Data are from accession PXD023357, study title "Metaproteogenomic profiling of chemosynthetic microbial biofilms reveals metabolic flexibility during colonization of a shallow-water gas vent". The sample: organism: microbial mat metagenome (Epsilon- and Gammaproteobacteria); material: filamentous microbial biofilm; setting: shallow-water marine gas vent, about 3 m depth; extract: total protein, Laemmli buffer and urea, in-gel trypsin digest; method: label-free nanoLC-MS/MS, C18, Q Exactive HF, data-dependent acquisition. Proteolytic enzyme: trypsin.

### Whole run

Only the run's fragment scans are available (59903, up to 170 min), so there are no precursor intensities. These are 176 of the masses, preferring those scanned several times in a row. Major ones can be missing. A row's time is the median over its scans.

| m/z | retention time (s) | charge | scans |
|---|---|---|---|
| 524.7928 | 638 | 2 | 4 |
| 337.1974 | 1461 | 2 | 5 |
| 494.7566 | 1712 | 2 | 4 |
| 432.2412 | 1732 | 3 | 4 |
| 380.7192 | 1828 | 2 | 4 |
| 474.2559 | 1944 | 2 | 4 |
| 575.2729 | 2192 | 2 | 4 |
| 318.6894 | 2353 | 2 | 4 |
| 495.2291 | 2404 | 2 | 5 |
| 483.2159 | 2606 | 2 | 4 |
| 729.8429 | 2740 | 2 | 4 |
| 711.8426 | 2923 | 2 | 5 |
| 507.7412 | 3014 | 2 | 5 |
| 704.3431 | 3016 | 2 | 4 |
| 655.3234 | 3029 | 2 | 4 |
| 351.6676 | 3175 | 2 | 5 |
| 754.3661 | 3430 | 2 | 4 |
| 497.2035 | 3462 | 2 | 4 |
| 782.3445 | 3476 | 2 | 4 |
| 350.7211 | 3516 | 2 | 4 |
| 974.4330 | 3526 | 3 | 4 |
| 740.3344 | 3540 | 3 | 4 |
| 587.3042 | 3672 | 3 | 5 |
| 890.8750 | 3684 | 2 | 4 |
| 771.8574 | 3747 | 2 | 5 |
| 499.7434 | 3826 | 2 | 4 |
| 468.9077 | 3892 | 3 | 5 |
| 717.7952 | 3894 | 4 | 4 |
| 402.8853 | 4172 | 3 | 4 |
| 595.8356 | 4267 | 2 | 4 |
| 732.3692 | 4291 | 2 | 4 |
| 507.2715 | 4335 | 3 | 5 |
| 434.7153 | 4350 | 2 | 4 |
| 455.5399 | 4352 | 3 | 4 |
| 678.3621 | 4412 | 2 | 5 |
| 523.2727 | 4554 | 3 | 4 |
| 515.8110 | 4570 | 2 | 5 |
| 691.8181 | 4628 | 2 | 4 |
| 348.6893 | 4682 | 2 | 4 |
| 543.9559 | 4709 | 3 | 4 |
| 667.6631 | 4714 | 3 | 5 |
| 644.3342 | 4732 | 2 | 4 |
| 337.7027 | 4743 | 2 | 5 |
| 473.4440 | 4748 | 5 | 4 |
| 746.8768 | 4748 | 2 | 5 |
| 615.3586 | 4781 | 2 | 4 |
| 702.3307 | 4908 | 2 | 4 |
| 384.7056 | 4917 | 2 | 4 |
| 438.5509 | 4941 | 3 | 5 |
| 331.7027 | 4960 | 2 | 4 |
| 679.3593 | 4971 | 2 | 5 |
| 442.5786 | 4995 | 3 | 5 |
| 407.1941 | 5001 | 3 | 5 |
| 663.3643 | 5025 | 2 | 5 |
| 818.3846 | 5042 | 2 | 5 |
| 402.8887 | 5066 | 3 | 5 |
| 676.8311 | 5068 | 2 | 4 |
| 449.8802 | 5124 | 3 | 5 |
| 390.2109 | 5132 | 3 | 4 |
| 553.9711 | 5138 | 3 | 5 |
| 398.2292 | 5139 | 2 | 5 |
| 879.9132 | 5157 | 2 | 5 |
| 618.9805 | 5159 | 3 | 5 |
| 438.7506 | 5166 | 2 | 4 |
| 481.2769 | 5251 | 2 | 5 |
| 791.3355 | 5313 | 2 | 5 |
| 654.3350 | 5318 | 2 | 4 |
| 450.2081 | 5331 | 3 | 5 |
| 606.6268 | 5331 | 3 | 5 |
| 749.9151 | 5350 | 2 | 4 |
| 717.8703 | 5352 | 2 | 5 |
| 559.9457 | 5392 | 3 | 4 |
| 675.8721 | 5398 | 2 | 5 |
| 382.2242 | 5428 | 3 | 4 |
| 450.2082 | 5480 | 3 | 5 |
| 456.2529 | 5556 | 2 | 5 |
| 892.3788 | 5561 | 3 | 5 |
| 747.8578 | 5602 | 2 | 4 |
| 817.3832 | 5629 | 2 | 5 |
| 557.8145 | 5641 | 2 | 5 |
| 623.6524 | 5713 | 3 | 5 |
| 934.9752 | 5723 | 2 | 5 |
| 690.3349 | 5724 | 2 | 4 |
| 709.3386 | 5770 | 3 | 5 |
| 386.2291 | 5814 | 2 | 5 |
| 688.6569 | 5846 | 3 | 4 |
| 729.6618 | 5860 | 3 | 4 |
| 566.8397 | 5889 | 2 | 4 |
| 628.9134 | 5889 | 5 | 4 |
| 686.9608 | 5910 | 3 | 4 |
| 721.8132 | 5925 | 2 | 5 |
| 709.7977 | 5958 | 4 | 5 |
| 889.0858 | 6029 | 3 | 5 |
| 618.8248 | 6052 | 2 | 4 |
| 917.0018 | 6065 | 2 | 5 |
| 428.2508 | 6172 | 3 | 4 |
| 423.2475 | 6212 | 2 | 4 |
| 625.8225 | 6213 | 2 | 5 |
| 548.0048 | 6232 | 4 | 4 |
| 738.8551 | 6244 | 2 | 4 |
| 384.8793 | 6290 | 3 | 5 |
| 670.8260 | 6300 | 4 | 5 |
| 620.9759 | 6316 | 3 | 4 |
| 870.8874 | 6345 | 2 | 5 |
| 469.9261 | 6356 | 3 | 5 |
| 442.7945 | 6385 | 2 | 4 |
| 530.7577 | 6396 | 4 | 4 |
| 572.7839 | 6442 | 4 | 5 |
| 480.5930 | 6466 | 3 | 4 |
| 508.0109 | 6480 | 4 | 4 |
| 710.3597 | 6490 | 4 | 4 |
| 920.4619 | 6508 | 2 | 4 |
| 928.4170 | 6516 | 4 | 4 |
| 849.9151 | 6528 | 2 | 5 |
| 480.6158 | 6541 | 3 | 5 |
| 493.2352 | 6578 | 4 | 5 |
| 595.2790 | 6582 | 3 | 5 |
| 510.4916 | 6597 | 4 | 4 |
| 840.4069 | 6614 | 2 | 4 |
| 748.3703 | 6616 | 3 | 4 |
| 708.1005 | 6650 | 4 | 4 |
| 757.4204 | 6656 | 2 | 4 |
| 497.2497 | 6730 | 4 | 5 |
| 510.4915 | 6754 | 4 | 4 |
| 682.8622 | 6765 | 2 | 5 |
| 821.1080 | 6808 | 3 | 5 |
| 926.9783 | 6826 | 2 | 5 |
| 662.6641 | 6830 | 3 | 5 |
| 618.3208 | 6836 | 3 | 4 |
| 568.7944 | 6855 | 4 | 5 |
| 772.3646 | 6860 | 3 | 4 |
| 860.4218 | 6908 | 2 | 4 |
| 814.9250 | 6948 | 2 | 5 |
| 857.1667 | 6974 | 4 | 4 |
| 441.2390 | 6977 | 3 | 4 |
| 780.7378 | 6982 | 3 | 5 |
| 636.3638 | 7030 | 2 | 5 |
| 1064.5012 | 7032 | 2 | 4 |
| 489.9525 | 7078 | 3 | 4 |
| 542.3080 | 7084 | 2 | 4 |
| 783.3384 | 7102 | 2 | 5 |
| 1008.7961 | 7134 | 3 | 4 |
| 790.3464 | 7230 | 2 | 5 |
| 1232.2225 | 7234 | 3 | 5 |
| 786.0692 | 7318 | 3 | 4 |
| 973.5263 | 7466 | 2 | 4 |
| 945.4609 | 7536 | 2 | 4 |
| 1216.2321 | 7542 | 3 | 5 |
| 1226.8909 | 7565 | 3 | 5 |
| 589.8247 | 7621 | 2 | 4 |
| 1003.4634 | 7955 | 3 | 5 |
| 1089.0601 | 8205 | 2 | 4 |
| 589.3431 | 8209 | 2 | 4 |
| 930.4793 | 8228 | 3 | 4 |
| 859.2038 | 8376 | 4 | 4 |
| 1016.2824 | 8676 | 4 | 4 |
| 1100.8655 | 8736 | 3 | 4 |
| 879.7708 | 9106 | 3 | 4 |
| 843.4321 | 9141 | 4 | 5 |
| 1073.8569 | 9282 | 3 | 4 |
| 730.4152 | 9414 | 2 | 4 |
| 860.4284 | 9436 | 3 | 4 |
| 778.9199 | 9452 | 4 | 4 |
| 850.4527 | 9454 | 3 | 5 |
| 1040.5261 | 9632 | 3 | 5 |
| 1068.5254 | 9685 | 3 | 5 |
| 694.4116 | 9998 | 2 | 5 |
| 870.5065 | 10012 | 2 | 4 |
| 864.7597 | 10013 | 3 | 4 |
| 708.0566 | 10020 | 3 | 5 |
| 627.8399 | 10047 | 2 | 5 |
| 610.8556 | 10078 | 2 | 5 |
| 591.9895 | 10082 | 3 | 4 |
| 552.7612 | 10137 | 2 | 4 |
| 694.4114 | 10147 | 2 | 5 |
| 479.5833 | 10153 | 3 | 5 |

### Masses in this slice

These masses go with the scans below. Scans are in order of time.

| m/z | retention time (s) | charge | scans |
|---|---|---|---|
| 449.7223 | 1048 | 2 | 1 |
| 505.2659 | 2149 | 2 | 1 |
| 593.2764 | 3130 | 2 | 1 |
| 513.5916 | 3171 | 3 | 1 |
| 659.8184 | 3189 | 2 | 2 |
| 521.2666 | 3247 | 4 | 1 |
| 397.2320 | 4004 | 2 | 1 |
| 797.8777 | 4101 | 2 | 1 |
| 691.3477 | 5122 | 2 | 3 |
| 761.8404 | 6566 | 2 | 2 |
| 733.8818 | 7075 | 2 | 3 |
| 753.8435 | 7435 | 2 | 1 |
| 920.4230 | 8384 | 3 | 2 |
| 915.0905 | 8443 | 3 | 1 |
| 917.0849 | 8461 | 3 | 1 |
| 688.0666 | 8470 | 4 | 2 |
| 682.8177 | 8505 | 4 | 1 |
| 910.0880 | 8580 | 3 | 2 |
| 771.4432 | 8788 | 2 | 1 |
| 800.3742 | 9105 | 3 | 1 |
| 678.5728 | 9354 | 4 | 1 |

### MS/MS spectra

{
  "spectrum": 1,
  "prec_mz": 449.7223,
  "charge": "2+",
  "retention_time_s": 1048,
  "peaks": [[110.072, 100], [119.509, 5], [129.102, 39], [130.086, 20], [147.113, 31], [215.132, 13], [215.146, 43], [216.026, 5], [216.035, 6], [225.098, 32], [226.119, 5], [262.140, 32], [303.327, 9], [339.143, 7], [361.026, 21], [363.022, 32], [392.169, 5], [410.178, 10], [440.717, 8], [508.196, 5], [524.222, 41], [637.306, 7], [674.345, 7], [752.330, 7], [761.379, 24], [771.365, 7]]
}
Peaks accounted for: 110.072 [imm H] | 129.102 [y1-18] | 130.086 [y1-17] | 147.113 [y1] | 225.098 [b2] | 262.140 [y2] | 339.143 [b3] | 392.169 [b4-18] | 410.178 [b4] | 440.717 [parent-18^2] | 524.222 [b5] | 637.306 [b6] | 674.345 [y6] | 752.330 [b7] | 761.379 [y7]
Leading candidate: HSNANIDK
Estimated probability: 99%

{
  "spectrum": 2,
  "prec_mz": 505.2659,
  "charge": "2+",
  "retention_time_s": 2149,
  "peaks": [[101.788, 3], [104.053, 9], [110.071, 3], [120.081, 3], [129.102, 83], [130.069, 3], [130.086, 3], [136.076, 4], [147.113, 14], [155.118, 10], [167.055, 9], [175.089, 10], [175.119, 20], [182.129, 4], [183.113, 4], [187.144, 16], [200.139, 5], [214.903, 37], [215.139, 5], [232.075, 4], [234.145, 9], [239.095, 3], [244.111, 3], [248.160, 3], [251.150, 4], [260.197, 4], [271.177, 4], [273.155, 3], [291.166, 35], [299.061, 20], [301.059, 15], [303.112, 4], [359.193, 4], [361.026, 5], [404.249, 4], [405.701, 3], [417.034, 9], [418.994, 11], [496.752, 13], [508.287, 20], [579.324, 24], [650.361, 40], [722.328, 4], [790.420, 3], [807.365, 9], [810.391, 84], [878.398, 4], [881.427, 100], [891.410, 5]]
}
Peaks accounted for: 136.076 [imm Y] | 175.119 [y1] | 182.129 [b2-18] | 183.113 [b2-17] | 200.139 [b2] | 232.075 [int. AC(+57.02)] | 271.177 [y2-17] | 303.112 [int. AC(+57.02)A] | 405.701 [y7^2] | 496.752 [parent-17^2] | 508.287 [y4] | 579.324 [y5] | 650.361 [y6] | 722.328 [b7] | 810.391 [y7] | 881.427 [y8]
Leading candidate: KAC(+57.02)AAGYIR
Estimated probability: 99%

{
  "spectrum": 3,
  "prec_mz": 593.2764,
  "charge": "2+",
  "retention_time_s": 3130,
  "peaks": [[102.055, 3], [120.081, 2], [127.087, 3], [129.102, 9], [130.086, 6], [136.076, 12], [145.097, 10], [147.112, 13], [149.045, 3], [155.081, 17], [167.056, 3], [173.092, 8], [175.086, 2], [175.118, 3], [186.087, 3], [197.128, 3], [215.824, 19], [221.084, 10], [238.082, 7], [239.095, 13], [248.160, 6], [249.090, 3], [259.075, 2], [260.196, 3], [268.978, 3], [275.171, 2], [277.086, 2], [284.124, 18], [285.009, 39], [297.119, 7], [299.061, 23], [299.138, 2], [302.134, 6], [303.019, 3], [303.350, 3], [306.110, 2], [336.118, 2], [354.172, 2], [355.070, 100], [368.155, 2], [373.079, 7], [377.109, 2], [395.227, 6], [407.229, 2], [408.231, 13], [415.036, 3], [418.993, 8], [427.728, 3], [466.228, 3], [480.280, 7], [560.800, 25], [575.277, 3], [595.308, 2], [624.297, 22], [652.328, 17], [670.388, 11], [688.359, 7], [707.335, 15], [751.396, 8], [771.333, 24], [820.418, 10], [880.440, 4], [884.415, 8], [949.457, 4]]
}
Peaks accounted for: 102.055 [imm E] | 120.081 [imm F] | 129.102 [y1-18] | 130.086 [y1-17] | 145.097 [a2] | 147.112 [y1] | 155.081 [b2-18] | 173.092 [b2] | 248.160 [y2] | 284.124 [b3-18] | 302.134 [b3] | 377.109 [int. M(+15.99)GGD] | 395.227 [y3] | 624.297 [y6] | 707.335 [y7-64] | 771.333 [y7] | 820.418 [y8-64] | 884.415 [y8] | 949.457 [y9-64]
Leading candidate: ATEIM(+15.99)GGDFTK
Estimated probability: 99%

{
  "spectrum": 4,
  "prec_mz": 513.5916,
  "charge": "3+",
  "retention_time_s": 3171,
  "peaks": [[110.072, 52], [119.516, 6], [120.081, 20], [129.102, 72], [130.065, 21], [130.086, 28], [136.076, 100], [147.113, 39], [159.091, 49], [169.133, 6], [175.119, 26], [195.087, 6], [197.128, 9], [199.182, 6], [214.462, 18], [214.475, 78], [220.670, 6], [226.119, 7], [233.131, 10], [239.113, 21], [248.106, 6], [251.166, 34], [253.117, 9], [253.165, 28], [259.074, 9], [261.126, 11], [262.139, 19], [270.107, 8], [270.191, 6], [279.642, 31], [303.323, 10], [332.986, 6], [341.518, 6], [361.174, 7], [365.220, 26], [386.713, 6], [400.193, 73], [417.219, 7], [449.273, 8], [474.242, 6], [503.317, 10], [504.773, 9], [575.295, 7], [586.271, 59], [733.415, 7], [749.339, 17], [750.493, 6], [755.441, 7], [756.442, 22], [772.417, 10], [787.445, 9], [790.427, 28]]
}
Peaks accounted for: 129.102 [y1-18] | 130.086 [y1-17] | 136.076 [imm Y] | 147.113 [y1] | 159.091 [imm W] | 262.139 [y2] | 386.713 [y7-18^2] | 400.193 [b3] | 503.317 [y4] | 586.271 [b4] | 749.339 [b5] | 772.417 [y7-18] | 790.427 [y7]
Leading candidate: RQDWYGTELKDK
Estimated probability: 99%

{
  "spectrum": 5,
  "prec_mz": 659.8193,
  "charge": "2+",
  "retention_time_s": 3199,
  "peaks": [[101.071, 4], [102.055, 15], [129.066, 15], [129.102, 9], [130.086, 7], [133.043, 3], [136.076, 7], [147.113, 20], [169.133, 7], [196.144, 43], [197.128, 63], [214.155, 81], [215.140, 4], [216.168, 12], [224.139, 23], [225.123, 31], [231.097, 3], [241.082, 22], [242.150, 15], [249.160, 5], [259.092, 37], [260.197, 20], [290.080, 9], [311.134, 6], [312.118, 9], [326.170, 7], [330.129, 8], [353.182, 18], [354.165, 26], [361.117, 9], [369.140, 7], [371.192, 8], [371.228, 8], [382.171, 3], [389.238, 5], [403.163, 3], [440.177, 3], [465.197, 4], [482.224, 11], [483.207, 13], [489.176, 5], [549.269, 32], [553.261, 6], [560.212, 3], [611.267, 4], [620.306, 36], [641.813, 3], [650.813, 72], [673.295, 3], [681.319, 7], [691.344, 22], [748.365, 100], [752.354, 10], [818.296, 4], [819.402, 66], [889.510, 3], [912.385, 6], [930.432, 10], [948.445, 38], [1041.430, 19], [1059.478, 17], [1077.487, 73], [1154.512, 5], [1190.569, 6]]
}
Peaks accounted for: 101.071 [a1] | 102.055 [imm E] | 129.066 [int. AG] | 129.102 [y1-18] | 130.086 [y1-17] | 133.043 [imm C(cam)] | 147.113 [y1] | 214.155 [a2] | 224.139 [b2-18] | 225.123 [b2-17] | 231.097 [int. EE-28] | 241.082 [int. EE-18] | 242.150 [b2] | 259.092 [int. EE] | 260.197 [y2] | 290.080 [int. C(+57.02)E] | 312.118 [int. EEA-18] | 330.129 [int. EEA] | 353.182 [b3-18] | 354.165 [b3-17] | 361.117 [int. AC(+57.02)E] | 371.192 [b3] | 371.228 [y3-18] | 389.238 [y3] | 403.163 [int. C(+57.02)EL] | 482.224 [b4-18] | 483.207 [b4-17] | 549.269 [y4] | 553.261 [b5-18] | 611.267 [b6-17] | 620.306 [y5] | 650.813 [parent-18^2] | 681.319 [b7-18] | 691.344 [y6] | 748.365 [y7] | 752.354 [b8-18] | 819.402 [y8] | 912.385 [b9-18] | 930.432 [y9-18] | 948.445 [y9] | 1041.430 [b10-18] | 1059.478 [y10-18] | 1077.487 [y10] | 1154.512 [b11-18] | 1190.569 [y11]
Leading candidate: QIEEAGAAC(+57.02)ELK
Estimated probability: 99%

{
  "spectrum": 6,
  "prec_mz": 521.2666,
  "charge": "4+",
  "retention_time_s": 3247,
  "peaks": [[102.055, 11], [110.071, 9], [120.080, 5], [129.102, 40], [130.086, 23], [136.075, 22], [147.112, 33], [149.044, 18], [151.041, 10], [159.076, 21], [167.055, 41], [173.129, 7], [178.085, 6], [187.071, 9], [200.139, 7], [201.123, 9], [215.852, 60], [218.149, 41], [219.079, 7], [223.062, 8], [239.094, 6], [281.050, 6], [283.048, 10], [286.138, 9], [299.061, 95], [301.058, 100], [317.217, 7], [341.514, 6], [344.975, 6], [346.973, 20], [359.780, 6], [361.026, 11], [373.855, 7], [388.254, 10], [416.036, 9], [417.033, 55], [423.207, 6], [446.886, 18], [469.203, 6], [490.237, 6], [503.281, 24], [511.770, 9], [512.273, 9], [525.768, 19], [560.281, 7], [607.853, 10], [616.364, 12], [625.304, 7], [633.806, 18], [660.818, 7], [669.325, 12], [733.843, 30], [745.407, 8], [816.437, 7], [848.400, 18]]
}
Peaks accounted for: 102.055 [imm E] | 110.071 [imm H] | 129.102 [y1-18] | 130.086 [y1-17] | 147.112 [y1] | 159.076 [a2] | 187.071 [b2] | 200.139 [y2-18] | 201.123 [y2-17] | 218.149 [y2] | 286.138 [int. DAV] | 317.217 [y3] | 388.254 [y4] | 503.281 [y5] | 525.768 [b9^2] | 560.281 [b10-18^2] | 616.364 [y6] | 633.806 [b11^2] | 669.325 [b12^2] | 733.843 [b13^2] | 745.407 [y7] | 816.437 [y8]
Leading candidate: DAIKDRDVHSEAELDAVAK
Estimated probability: 99%

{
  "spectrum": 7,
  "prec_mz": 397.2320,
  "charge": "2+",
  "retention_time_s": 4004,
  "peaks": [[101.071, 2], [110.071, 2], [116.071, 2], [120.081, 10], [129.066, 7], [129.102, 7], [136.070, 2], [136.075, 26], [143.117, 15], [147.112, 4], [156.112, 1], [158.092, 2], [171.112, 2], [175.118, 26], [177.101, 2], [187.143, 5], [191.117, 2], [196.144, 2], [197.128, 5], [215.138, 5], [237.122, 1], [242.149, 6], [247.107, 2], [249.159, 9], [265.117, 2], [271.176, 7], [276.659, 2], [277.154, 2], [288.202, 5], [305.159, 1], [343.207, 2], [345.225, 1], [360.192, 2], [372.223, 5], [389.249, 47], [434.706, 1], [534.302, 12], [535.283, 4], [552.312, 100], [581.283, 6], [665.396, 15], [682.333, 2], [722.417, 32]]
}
Peaks accounted for: 101.071 [a2] | 129.066 [b2] | 136.075 [imm Y] | 143.117 [int. GL-28] | 158.092 [y1-17] | 171.112 [int. GL] | 175.118 [y1] | 187.143 [int. TL-28] | 197.128 [int. TL-18] | 215.138 [int. TL] | 237.122 [int. YT-28] | 242.149 [b3] | 247.107 [int. YT-18] | 249.159 [int. LY-28] | 265.117 [int. YT] | 271.176 [y2-17] | 276.659 [y4^2] | 277.154 [int. LY] | 288.202 [y2] | 372.223 [y3-17] | 389.249 [y3] | 534.302 [y4-18] | 535.283 [y4-17] | 552.312 [y4] | 665.396 [y5] | 722.417 [y6]
Leading candidate: AGLYTLR
Estimated probability: 90%

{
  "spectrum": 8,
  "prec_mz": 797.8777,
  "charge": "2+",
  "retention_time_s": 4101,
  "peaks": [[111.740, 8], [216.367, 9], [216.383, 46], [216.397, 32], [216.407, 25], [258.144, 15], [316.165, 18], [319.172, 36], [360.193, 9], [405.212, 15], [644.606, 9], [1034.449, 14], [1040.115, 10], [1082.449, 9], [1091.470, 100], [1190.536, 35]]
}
Peaks accounted for: no assignments
Leading candidate: none found

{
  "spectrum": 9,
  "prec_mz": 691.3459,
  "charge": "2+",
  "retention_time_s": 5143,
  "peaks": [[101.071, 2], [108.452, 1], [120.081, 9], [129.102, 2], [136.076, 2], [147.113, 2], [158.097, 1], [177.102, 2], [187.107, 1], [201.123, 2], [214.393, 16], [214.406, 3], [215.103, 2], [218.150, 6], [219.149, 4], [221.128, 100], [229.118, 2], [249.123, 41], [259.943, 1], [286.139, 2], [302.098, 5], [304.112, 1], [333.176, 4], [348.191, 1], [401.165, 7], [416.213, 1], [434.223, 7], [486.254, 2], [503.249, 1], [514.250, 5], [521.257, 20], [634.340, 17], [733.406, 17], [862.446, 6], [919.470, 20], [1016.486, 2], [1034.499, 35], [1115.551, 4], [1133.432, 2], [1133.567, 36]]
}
Peaks accounted for: 120.081 [imm F] | 129.102 [y1-18] | 147.113 [y1] | 187.107 [int. VD-28] | 201.123 [y2-17] | 215.103 [int. VD] | 218.150 [y2] | 221.128 [a2] | 229.118 [int. EV] | 249.123 [b2] | 286.139 [int. GEV] | 302.098 [int. DGE] | 304.112 [int. STD] | 333.176 [y3] | 348.191 [b3] | 401.165 [int. VDGE] | 416.213 [y4-18] | 434.223 [y4] | 503.249 [y5-18] | 521.257 [y5] | 634.340 [y6] | 733.406 [y7] | 862.446 [y8] | 919.470 [y9] | 1016.486 [y10-18] | 1034.499 [y10] | 1115.551 [y11-18] | 1133.567 [y11]
Leading candidate: TFVDGEVLSTDAK
Estimated probability: 99%

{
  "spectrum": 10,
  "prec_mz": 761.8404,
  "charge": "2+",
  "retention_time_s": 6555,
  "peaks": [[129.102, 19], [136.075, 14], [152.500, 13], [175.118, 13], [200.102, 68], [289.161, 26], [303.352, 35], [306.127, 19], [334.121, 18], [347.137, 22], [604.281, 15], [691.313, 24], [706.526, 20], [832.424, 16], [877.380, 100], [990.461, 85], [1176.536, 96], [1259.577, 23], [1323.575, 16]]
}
Peaks accounted for: 175.118 [y1] | 200.102 [b2] | 289.161 [y2] | 306.127 [int. M(+15.99)W-28] | 334.121 [int. M(+15.99)W] | 347.137 [b3] | 604.281 [y4] | 691.313 [y5] | 877.380 [y7] | 990.461 [y8] | 1176.536 [y9] | 1259.577 [y10-64] | 1323.575 [y10]
Leading candidate: AQM(+15.99)WLDASWENR
Estimated probability: 99%

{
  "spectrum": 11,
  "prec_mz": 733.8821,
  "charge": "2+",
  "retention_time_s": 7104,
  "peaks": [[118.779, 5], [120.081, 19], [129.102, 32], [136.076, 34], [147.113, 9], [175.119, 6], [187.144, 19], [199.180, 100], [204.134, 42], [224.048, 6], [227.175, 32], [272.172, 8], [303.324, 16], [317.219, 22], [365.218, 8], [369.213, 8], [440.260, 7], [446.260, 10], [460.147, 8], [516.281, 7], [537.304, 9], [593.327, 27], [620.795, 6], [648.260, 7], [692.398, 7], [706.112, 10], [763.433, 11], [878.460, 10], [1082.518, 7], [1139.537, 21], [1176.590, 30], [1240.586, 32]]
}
Peaks accounted for: 120.081 [imm F] | 129.102 [y1-18] | 147.113 [y1] | 199.180 [a2] | 204.134 [y2] | 227.175 [b2] | 317.219 [y3] | 446.260 [y4] | 593.327 [y5] | 620.795 [y12^2] | 692.398 [y6] | 763.433 [y7] | 878.460 [y8] | 1082.518 [y10] | 1139.537 [y11] | 1176.590 [y12-64] | 1240.586 [y12]
Leading candidate: LITGGM(+15.99)DAVFEIGK
Estimated probability: 99%

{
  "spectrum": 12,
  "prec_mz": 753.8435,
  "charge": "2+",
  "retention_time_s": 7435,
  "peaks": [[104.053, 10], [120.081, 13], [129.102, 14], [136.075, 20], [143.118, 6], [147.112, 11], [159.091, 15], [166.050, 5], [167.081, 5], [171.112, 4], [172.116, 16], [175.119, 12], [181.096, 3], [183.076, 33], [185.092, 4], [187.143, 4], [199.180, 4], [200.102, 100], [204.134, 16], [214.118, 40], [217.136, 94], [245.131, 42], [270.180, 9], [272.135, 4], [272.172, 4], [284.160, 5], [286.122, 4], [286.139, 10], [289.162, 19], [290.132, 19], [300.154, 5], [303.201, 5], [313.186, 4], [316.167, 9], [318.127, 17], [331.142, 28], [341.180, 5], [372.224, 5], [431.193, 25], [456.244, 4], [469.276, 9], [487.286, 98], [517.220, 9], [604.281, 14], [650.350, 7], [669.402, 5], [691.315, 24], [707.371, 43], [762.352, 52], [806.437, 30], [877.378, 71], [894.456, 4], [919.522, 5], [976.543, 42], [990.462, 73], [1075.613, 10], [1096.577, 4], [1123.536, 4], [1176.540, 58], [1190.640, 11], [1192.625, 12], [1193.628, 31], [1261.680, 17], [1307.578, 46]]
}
Relative to scan 10, this peptide measures about 15.99 Da lighter. The peaks in common include scan 10's b2, y1, y2, y4, y5, y7, y8 and y9. Shifted by that mass: that scan's b3 to 331.142, y10 to 1307.578.
Peaks accounted for: 104.053 [imm M] | 159.091 [imm W] | 175.119 [y1] | 183.076 [b2-17] | 200.102 [b2] | 272.135 [y2-17] | 289.162 [y2] | 290.132 [int. MW-28] | 300.154 [int. LDA] | 318.127 [int. MW] | 331.142 [b3] | 517.220 [b4] | 604.281 [y4] | 691.315 [y5] | 762.352 [y6] | 877.378 [y7] | 990.462 [y8] | 1176.540 [y9] | 1307.578 [y10]
Leading candidate: AQMWLDASWENR
Estimated probability: 99%

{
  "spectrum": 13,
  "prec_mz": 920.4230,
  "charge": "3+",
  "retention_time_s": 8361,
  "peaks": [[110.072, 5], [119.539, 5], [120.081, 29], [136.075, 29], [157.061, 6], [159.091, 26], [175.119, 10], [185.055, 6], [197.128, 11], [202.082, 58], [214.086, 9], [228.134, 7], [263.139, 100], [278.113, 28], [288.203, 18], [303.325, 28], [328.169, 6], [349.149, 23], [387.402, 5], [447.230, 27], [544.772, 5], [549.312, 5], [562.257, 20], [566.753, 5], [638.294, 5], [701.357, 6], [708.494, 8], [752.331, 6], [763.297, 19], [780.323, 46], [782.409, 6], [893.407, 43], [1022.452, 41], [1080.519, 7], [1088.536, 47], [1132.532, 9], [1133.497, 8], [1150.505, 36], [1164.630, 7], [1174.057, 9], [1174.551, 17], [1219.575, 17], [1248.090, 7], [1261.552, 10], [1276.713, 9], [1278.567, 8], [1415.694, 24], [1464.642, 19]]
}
Peaks accounted for: 110.072 [imm H] | 120.081 [imm F] | 136.075 [imm Y] | 159.091 [imm W] | 175.119 [y1] | 185.055 [b2-17] | 202.082 [b2] | 349.149 [b3] | 447.230 [y4] | 562.257 [y5] | 566.753 [y9-18^2] | 763.297 [y6-17] | 780.323 [y6] | 893.407 [y7] | 1022.452 [y8] | 1132.532 [y18^2] | 1150.505 [y9] | 1278.567 [y10] | 1464.642 [y11]
Leading candidate: SNFM(+15.99)SYLIHSVWQQEIW(+31.99)DSNAR
Estimated probability: 90%

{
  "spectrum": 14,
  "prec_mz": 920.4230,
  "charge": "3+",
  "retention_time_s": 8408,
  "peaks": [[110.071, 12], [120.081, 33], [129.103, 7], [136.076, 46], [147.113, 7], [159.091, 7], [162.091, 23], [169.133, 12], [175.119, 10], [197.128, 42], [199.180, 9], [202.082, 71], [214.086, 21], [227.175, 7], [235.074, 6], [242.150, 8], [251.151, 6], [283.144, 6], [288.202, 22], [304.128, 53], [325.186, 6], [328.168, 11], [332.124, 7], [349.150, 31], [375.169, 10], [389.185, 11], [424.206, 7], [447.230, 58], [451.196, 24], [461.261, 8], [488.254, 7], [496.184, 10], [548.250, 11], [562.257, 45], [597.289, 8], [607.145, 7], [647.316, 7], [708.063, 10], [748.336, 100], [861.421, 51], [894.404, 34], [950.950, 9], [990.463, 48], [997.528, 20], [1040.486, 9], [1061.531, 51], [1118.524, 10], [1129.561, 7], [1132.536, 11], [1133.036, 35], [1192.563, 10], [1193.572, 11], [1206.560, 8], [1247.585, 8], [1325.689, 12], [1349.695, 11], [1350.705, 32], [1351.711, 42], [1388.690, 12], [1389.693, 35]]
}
Same precursor as scan 13. A modification may sit on another residue here, which would move the fragments between the two sites. Shared peaks include that scan's b2, b3, y1, y4, y5 and y18^2.
Peaks accounted for: 110.071 [imm H] | 120.081 [imm F] | 136.076 [imm Y] | 159.091 [imm W] | 175.119 [y1] | 199.180 [int. LI-28] | 202.082 [b2] | 227.175 [int. LI] | 235.074 [int. M(+15.99)S] | 251.151 [int. IH] | 332.124 [b3-17] | 349.150 [b3] | 447.230 [y4] | 496.184 [b4] | 562.257 [y5] | 748.336 [y6] | 861.421 [y7] | 894.404 [y14^2] | 950.950 [y15^2] | 990.463 [y8] | 1118.524 [y9] | 1132.536 [y18^2]
Leading candidate: SNFM(+15.99)SYLIHSVW(+31.99)QQEIWDSNAR
Estimated probability: 80%

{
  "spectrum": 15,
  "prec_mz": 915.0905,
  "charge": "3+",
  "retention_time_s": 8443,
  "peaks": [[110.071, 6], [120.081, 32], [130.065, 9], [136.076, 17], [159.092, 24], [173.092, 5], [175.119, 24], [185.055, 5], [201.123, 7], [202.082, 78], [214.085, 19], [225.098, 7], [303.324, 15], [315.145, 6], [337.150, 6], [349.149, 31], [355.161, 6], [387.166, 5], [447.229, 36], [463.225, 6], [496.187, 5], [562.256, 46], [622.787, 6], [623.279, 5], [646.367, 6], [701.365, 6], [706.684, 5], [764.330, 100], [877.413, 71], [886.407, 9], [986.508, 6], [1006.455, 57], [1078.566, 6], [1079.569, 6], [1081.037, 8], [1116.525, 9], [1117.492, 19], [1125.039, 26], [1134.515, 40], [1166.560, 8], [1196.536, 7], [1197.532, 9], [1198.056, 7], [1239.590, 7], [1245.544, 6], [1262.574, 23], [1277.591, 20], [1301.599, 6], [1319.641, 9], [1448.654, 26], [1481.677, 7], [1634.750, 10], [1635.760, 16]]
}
Against scan 13, the neutral mass is about 16.00 Da lighter. Shared peaks include that scan's b2, b3, y1, y4 and y5. Shifted by that mass: that scan's y6 to 764.330, y7 to 877.413, y8 to 1006.455, y9 to 1134.515, y10 to 1262.574.
Peaks accounted for: 110.071 [imm H] | 120.081 [imm F] | 136.076 [imm Y] | 159.092 [imm W] | 175.119 [y1] | 185.055 [b2-17] | 202.082 [b2] | 225.098 [int. HS] | 315.145 [int. WQ] | 349.149 [b3] | 447.229 [y4] | 496.187 [b4] | 562.256 [y5] | 622.787 [y10-18^2] | 623.279 [y10-17^2] | 764.330 [y6] | 877.413 [y7] | 886.407 [y14^2] | 1006.455 [y8] | 1117.492 [y9-17] | 1134.515 [y9] | 1196.536 [b10] | 1197.532 [b10+i] | 1198.056 [y19^2] | 1245.544 [y10-17] | 1262.574 [y10] | 1277.591 [b11-18] | 1448.654 [y11] | 1481.677 [b12] | 1634.750 [y13] | 1635.760 [y13+i]
Leading candidate: SNFM(+15.99)SYLIHSVWQQEIW(+15.99)DSNAR
Estimated probability: 90%

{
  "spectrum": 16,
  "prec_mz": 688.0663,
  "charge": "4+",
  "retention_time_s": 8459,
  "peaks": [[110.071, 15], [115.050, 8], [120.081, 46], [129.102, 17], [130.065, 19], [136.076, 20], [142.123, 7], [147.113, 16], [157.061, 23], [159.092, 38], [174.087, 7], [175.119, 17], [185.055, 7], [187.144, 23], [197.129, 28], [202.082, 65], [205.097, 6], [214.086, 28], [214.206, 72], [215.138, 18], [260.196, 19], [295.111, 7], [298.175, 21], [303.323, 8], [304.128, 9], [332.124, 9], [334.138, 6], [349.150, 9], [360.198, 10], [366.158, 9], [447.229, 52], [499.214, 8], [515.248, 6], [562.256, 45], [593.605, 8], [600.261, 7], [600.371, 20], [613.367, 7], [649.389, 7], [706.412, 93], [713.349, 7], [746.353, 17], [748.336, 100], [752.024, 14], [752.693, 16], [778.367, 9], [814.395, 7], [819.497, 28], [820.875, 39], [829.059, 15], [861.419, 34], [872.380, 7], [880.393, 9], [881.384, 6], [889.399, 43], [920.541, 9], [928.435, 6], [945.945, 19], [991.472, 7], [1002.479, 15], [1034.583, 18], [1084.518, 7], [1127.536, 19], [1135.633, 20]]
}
Compared with scan 15, this peptide measures about 5.99 Da heavier. The peaks in common include scan 15's b2, b3, y1, y4 and y5. Moved by the same mass, divided by the ion's charge: scan 15's y14^2 to 889.399.
Peaks accounted for: 110.071 [imm H] | 120.081 [imm F] | 136.076 [imm Y] | 159.092 [imm W] | 174.087 [a2] | 175.119 [y1] | 185.055 [b2-17] | 202.082 [b2] | 295.111 [int. FM(+15.99)] | 332.124 [b3-17] | 349.150 [b3] | 360.198 [y3] | 366.158 [y6-17^2] | 447.229 [y4] | 562.256 [y5] | 748.336 [y6] | 752.024 [y18^3] | 820.875 [y13^2] | 861.419 [y7] | 880.393 [y14-18^2] | 889.399 [y14^2] | 945.945 [y15^2] | 1002.479 [y16^2] | 1127.536 [y18^2]
Leading candidate: SNFM(+15.99)SYLIHSVWQQEIWDSNAR with a sodium ion in place of a proton (+21.982 Da); the site is not settled
Estimated probability: 90%

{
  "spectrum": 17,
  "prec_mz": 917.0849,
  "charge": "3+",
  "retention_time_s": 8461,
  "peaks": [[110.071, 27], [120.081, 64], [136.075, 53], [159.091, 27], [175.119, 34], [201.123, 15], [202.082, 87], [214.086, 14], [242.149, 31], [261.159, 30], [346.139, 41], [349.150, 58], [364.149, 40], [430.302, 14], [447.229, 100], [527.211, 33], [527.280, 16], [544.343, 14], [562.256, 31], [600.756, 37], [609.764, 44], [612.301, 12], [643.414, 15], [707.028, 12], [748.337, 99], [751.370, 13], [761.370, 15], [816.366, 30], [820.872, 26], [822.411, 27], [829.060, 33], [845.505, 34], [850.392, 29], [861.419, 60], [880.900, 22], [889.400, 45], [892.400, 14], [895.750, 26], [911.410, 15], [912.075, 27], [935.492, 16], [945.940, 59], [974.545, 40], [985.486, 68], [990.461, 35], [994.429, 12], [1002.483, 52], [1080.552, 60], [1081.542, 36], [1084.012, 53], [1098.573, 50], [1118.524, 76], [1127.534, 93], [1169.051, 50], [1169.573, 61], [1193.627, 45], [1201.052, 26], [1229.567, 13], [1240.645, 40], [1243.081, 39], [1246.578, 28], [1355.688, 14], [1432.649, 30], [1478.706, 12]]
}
The same neutral mass and time as scan 16, whose y5, y6, y7, y13^2, y14^2, y15^2, y16^2 and y18^2 recur. So this is probably the same peptide, although on its own this scan gives no match.
Peaks accounted for: no assignments
Leading candidate: unknown

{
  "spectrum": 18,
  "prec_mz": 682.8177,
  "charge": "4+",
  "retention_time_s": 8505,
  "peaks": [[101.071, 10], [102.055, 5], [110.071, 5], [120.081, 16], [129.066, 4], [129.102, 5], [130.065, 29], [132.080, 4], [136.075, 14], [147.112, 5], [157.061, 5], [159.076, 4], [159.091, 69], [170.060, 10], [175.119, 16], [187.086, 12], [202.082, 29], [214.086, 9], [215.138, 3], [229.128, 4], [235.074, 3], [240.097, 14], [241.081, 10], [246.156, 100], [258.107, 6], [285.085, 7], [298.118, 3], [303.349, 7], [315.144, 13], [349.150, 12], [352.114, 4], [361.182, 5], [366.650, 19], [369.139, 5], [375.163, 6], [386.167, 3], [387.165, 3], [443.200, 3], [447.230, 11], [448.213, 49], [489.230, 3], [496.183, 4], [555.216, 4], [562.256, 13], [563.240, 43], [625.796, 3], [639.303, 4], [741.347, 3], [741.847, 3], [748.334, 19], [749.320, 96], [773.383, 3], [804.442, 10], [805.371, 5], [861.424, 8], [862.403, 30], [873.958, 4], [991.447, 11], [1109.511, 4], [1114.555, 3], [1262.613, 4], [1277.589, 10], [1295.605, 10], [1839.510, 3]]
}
Against scan 15, this peptide measures about 15.01 Da lighter. The peaks in common include that scan's b2, b3, b4 and y1. Shifted by that mass: scan 15's y6 to 749.320, y7 to 862.403, y8 to 991.447.
Peaks accounted for: 101.071 [imm Q] | 102.055 [imm E] | 110.071 [imm H] | 120.081 [imm F] | 136.075 [imm Y] | 159.091 [imm W] | 175.119 [y1] | 202.082 [b2] | 229.128 [y2-17] | 235.074 [int. M(+15.99)S] | 240.097 [int. QE-18] | 246.156 [y2] | 258.107 [int. QE] | 315.144 [int. WQ] | 349.150 [b3] | 361.182 [y3] | 366.650 [y6-17^2] | 375.163 [y6^2] | 386.167 [int. QQE] | 443.200 [int. WQQ] | 448.213 [y4] | 496.183 [b4] | 563.240 [y5] | 639.303 [b11-18^2] | 741.347 [b12^2] | 741.847 [b12^2+i] | 749.320 [y6] | 805.371 [b13^2] | 862.403 [y7] | 991.447 [y8] | 1109.511 [b9] | 1295.605 [b11]
Leading candidate: SNFM(+15.99)SYLIHSVWQQEIWDSN(+0.98)AR
Estimated probability: 99%

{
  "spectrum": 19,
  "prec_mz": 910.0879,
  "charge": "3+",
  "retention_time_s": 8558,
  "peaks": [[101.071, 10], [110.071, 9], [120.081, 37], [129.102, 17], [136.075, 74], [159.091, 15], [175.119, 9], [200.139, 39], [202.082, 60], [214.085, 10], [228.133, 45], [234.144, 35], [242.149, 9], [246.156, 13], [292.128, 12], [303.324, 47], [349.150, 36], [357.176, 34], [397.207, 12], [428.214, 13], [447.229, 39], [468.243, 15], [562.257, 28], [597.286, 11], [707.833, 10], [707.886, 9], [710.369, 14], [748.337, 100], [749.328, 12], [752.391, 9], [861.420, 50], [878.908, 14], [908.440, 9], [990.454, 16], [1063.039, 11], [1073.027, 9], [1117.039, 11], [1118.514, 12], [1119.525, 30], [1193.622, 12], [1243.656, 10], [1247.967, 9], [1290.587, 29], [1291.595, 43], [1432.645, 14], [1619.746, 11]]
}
Same neutral mass as scan 18, at another charge. A modification may sit on another residue here, which would move the fragments between the two sites. Shared peaks include scan 18's b2, b3, y1 and y2.
Peaks accounted for: 101.071 [imm Q] | 110.071 [imm H] | 120.081 [imm F] | 136.075 [imm Y] | 159.091 [imm W] | 175.119 [y1] | 202.082 [b2] | 246.156 [y2] | 349.150 [b3] | 447.229 [y4] | 562.257 [y5] | 748.337 [y6] | 861.420 [y7] | 878.908 [y14^2] | 990.454 [y8] | 1117.039 [y18^2] | 1118.514 [y9] | 1619.746 [y13]
Leading candidate: SNFM(+15.99)SYLIHSVWQ(+0.98)QEIWDSNAR
Estimated probability: 75%
Other contenders: SNFM(+15.99)SYLIHSVWQQ(+0.98)EIWDSNAR [5%]

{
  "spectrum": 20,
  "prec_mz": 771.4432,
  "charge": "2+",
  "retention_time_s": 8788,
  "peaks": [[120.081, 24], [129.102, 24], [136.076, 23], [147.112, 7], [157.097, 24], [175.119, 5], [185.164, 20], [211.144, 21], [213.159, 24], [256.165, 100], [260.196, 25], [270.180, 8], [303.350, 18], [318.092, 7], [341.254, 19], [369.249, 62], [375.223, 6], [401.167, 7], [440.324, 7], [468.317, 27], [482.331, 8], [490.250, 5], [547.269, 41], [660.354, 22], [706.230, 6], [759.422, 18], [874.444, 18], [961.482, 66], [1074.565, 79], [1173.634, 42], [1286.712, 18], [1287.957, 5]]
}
Peaks accounted for: 129.102 [a2] | 147.112 [y1] | 157.097 [b2] | 185.164 [int. VL-28] | 213.159 [int. VL] | 256.165 [b3] | 260.196 [y2] | 270.180 [int. VIG] | 341.254 [a4] | 369.249 [b4] | 375.223 [y3] | 401.167 [int. IGDD] | 440.324 [a5] | 468.317 [b5] | 490.250 [y4] | 547.269 [y5] | 660.354 [y6] | 759.422 [y7] | 874.444 [y8] | 961.482 [y9] | 1074.565 [y10] | 1173.634 [y11] | 1286.712 [y12]
Leading candidate: GVVLVLSDVIGDDLK
Estimated probability: 99%

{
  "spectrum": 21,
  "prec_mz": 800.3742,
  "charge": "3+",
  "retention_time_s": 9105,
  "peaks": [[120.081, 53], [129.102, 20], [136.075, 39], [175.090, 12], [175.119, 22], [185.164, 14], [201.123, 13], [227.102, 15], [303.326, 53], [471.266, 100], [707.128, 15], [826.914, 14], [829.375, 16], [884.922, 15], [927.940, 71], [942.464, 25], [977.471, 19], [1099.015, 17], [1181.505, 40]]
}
Peaks accounted for: no assignments
Leading candidate: unassigned

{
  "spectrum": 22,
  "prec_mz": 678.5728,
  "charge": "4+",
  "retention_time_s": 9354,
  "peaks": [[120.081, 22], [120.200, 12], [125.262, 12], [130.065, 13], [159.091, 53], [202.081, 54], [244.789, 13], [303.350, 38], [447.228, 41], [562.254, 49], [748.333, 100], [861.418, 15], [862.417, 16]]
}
Against scan 15, this peptide measures about 31.99 Da lighter. The peaks in common include that scan's b2, y4 and y5.
Peaks accounted for: 120.081 [imm F] | 159.091 [imm W] | 202.081 [b2] | 447.228 [y4] | 562.254 [y5] | 748.333 [y6] | 861.418 [y7] | 862.417 [y7+i]
Leading candidate: SNFMSYLIHSVWQQEIWDSNAR
Estimated probability: 60%

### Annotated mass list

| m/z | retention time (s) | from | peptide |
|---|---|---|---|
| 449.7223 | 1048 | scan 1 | HSNANIDK |
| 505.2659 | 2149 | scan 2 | KAC(+57.02)AAGYIR |
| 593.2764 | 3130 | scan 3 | ATEIM(+15.99)GGDFTK |
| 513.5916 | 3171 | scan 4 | RQDWYGTELKDK |
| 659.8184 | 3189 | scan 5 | QIEEAGAAC(+57.02)ELK |
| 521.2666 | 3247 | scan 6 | DAIKDRDVHSEAELDAVAK |
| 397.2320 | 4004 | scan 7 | AGLYTLR |
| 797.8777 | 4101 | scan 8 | unknown |
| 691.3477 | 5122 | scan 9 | TFVDGEVLSTDAK |
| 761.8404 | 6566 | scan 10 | AQM(+15.99)WLDASWENR |
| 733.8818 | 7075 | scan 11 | LITGGM(+15.99)DAVFEIGK |
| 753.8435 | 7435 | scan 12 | AQMWLDASWENR |
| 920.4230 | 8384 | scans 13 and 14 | SNFM(+15.99)SYLIHSVWQQEIW(+31.99)DSNAR |
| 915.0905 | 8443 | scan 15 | SNFM(+15.99)SYLIHSVWQQEIW(+15.99)DSNAR |
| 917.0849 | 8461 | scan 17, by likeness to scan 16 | SNFM(+15.99)SYLIHSVWQQEIWDSNAR with a sodium ion in place of a proton (+21.982 Da); the site is not settled |
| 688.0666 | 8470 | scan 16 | SNFM(+15.99)SYLIHSVWQQEIWDSNAR with a sodium ion in place of a proton (+21.982 Da) (unlocalised) |
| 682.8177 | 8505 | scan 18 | SNFM(+15.99)SYLIHSVWQQEIWDSN(+0.98)AR |
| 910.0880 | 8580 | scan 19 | SNFM(+15.99)SYLIHSVWQ(+0.98)QEIWDSNAR (uncertain) |
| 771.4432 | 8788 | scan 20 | GVVLVLSDVIGDDLK |
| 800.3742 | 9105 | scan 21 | unknown |
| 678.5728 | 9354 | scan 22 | SNFMSYLIHSVWQQEIWDSNAR (uncertain) |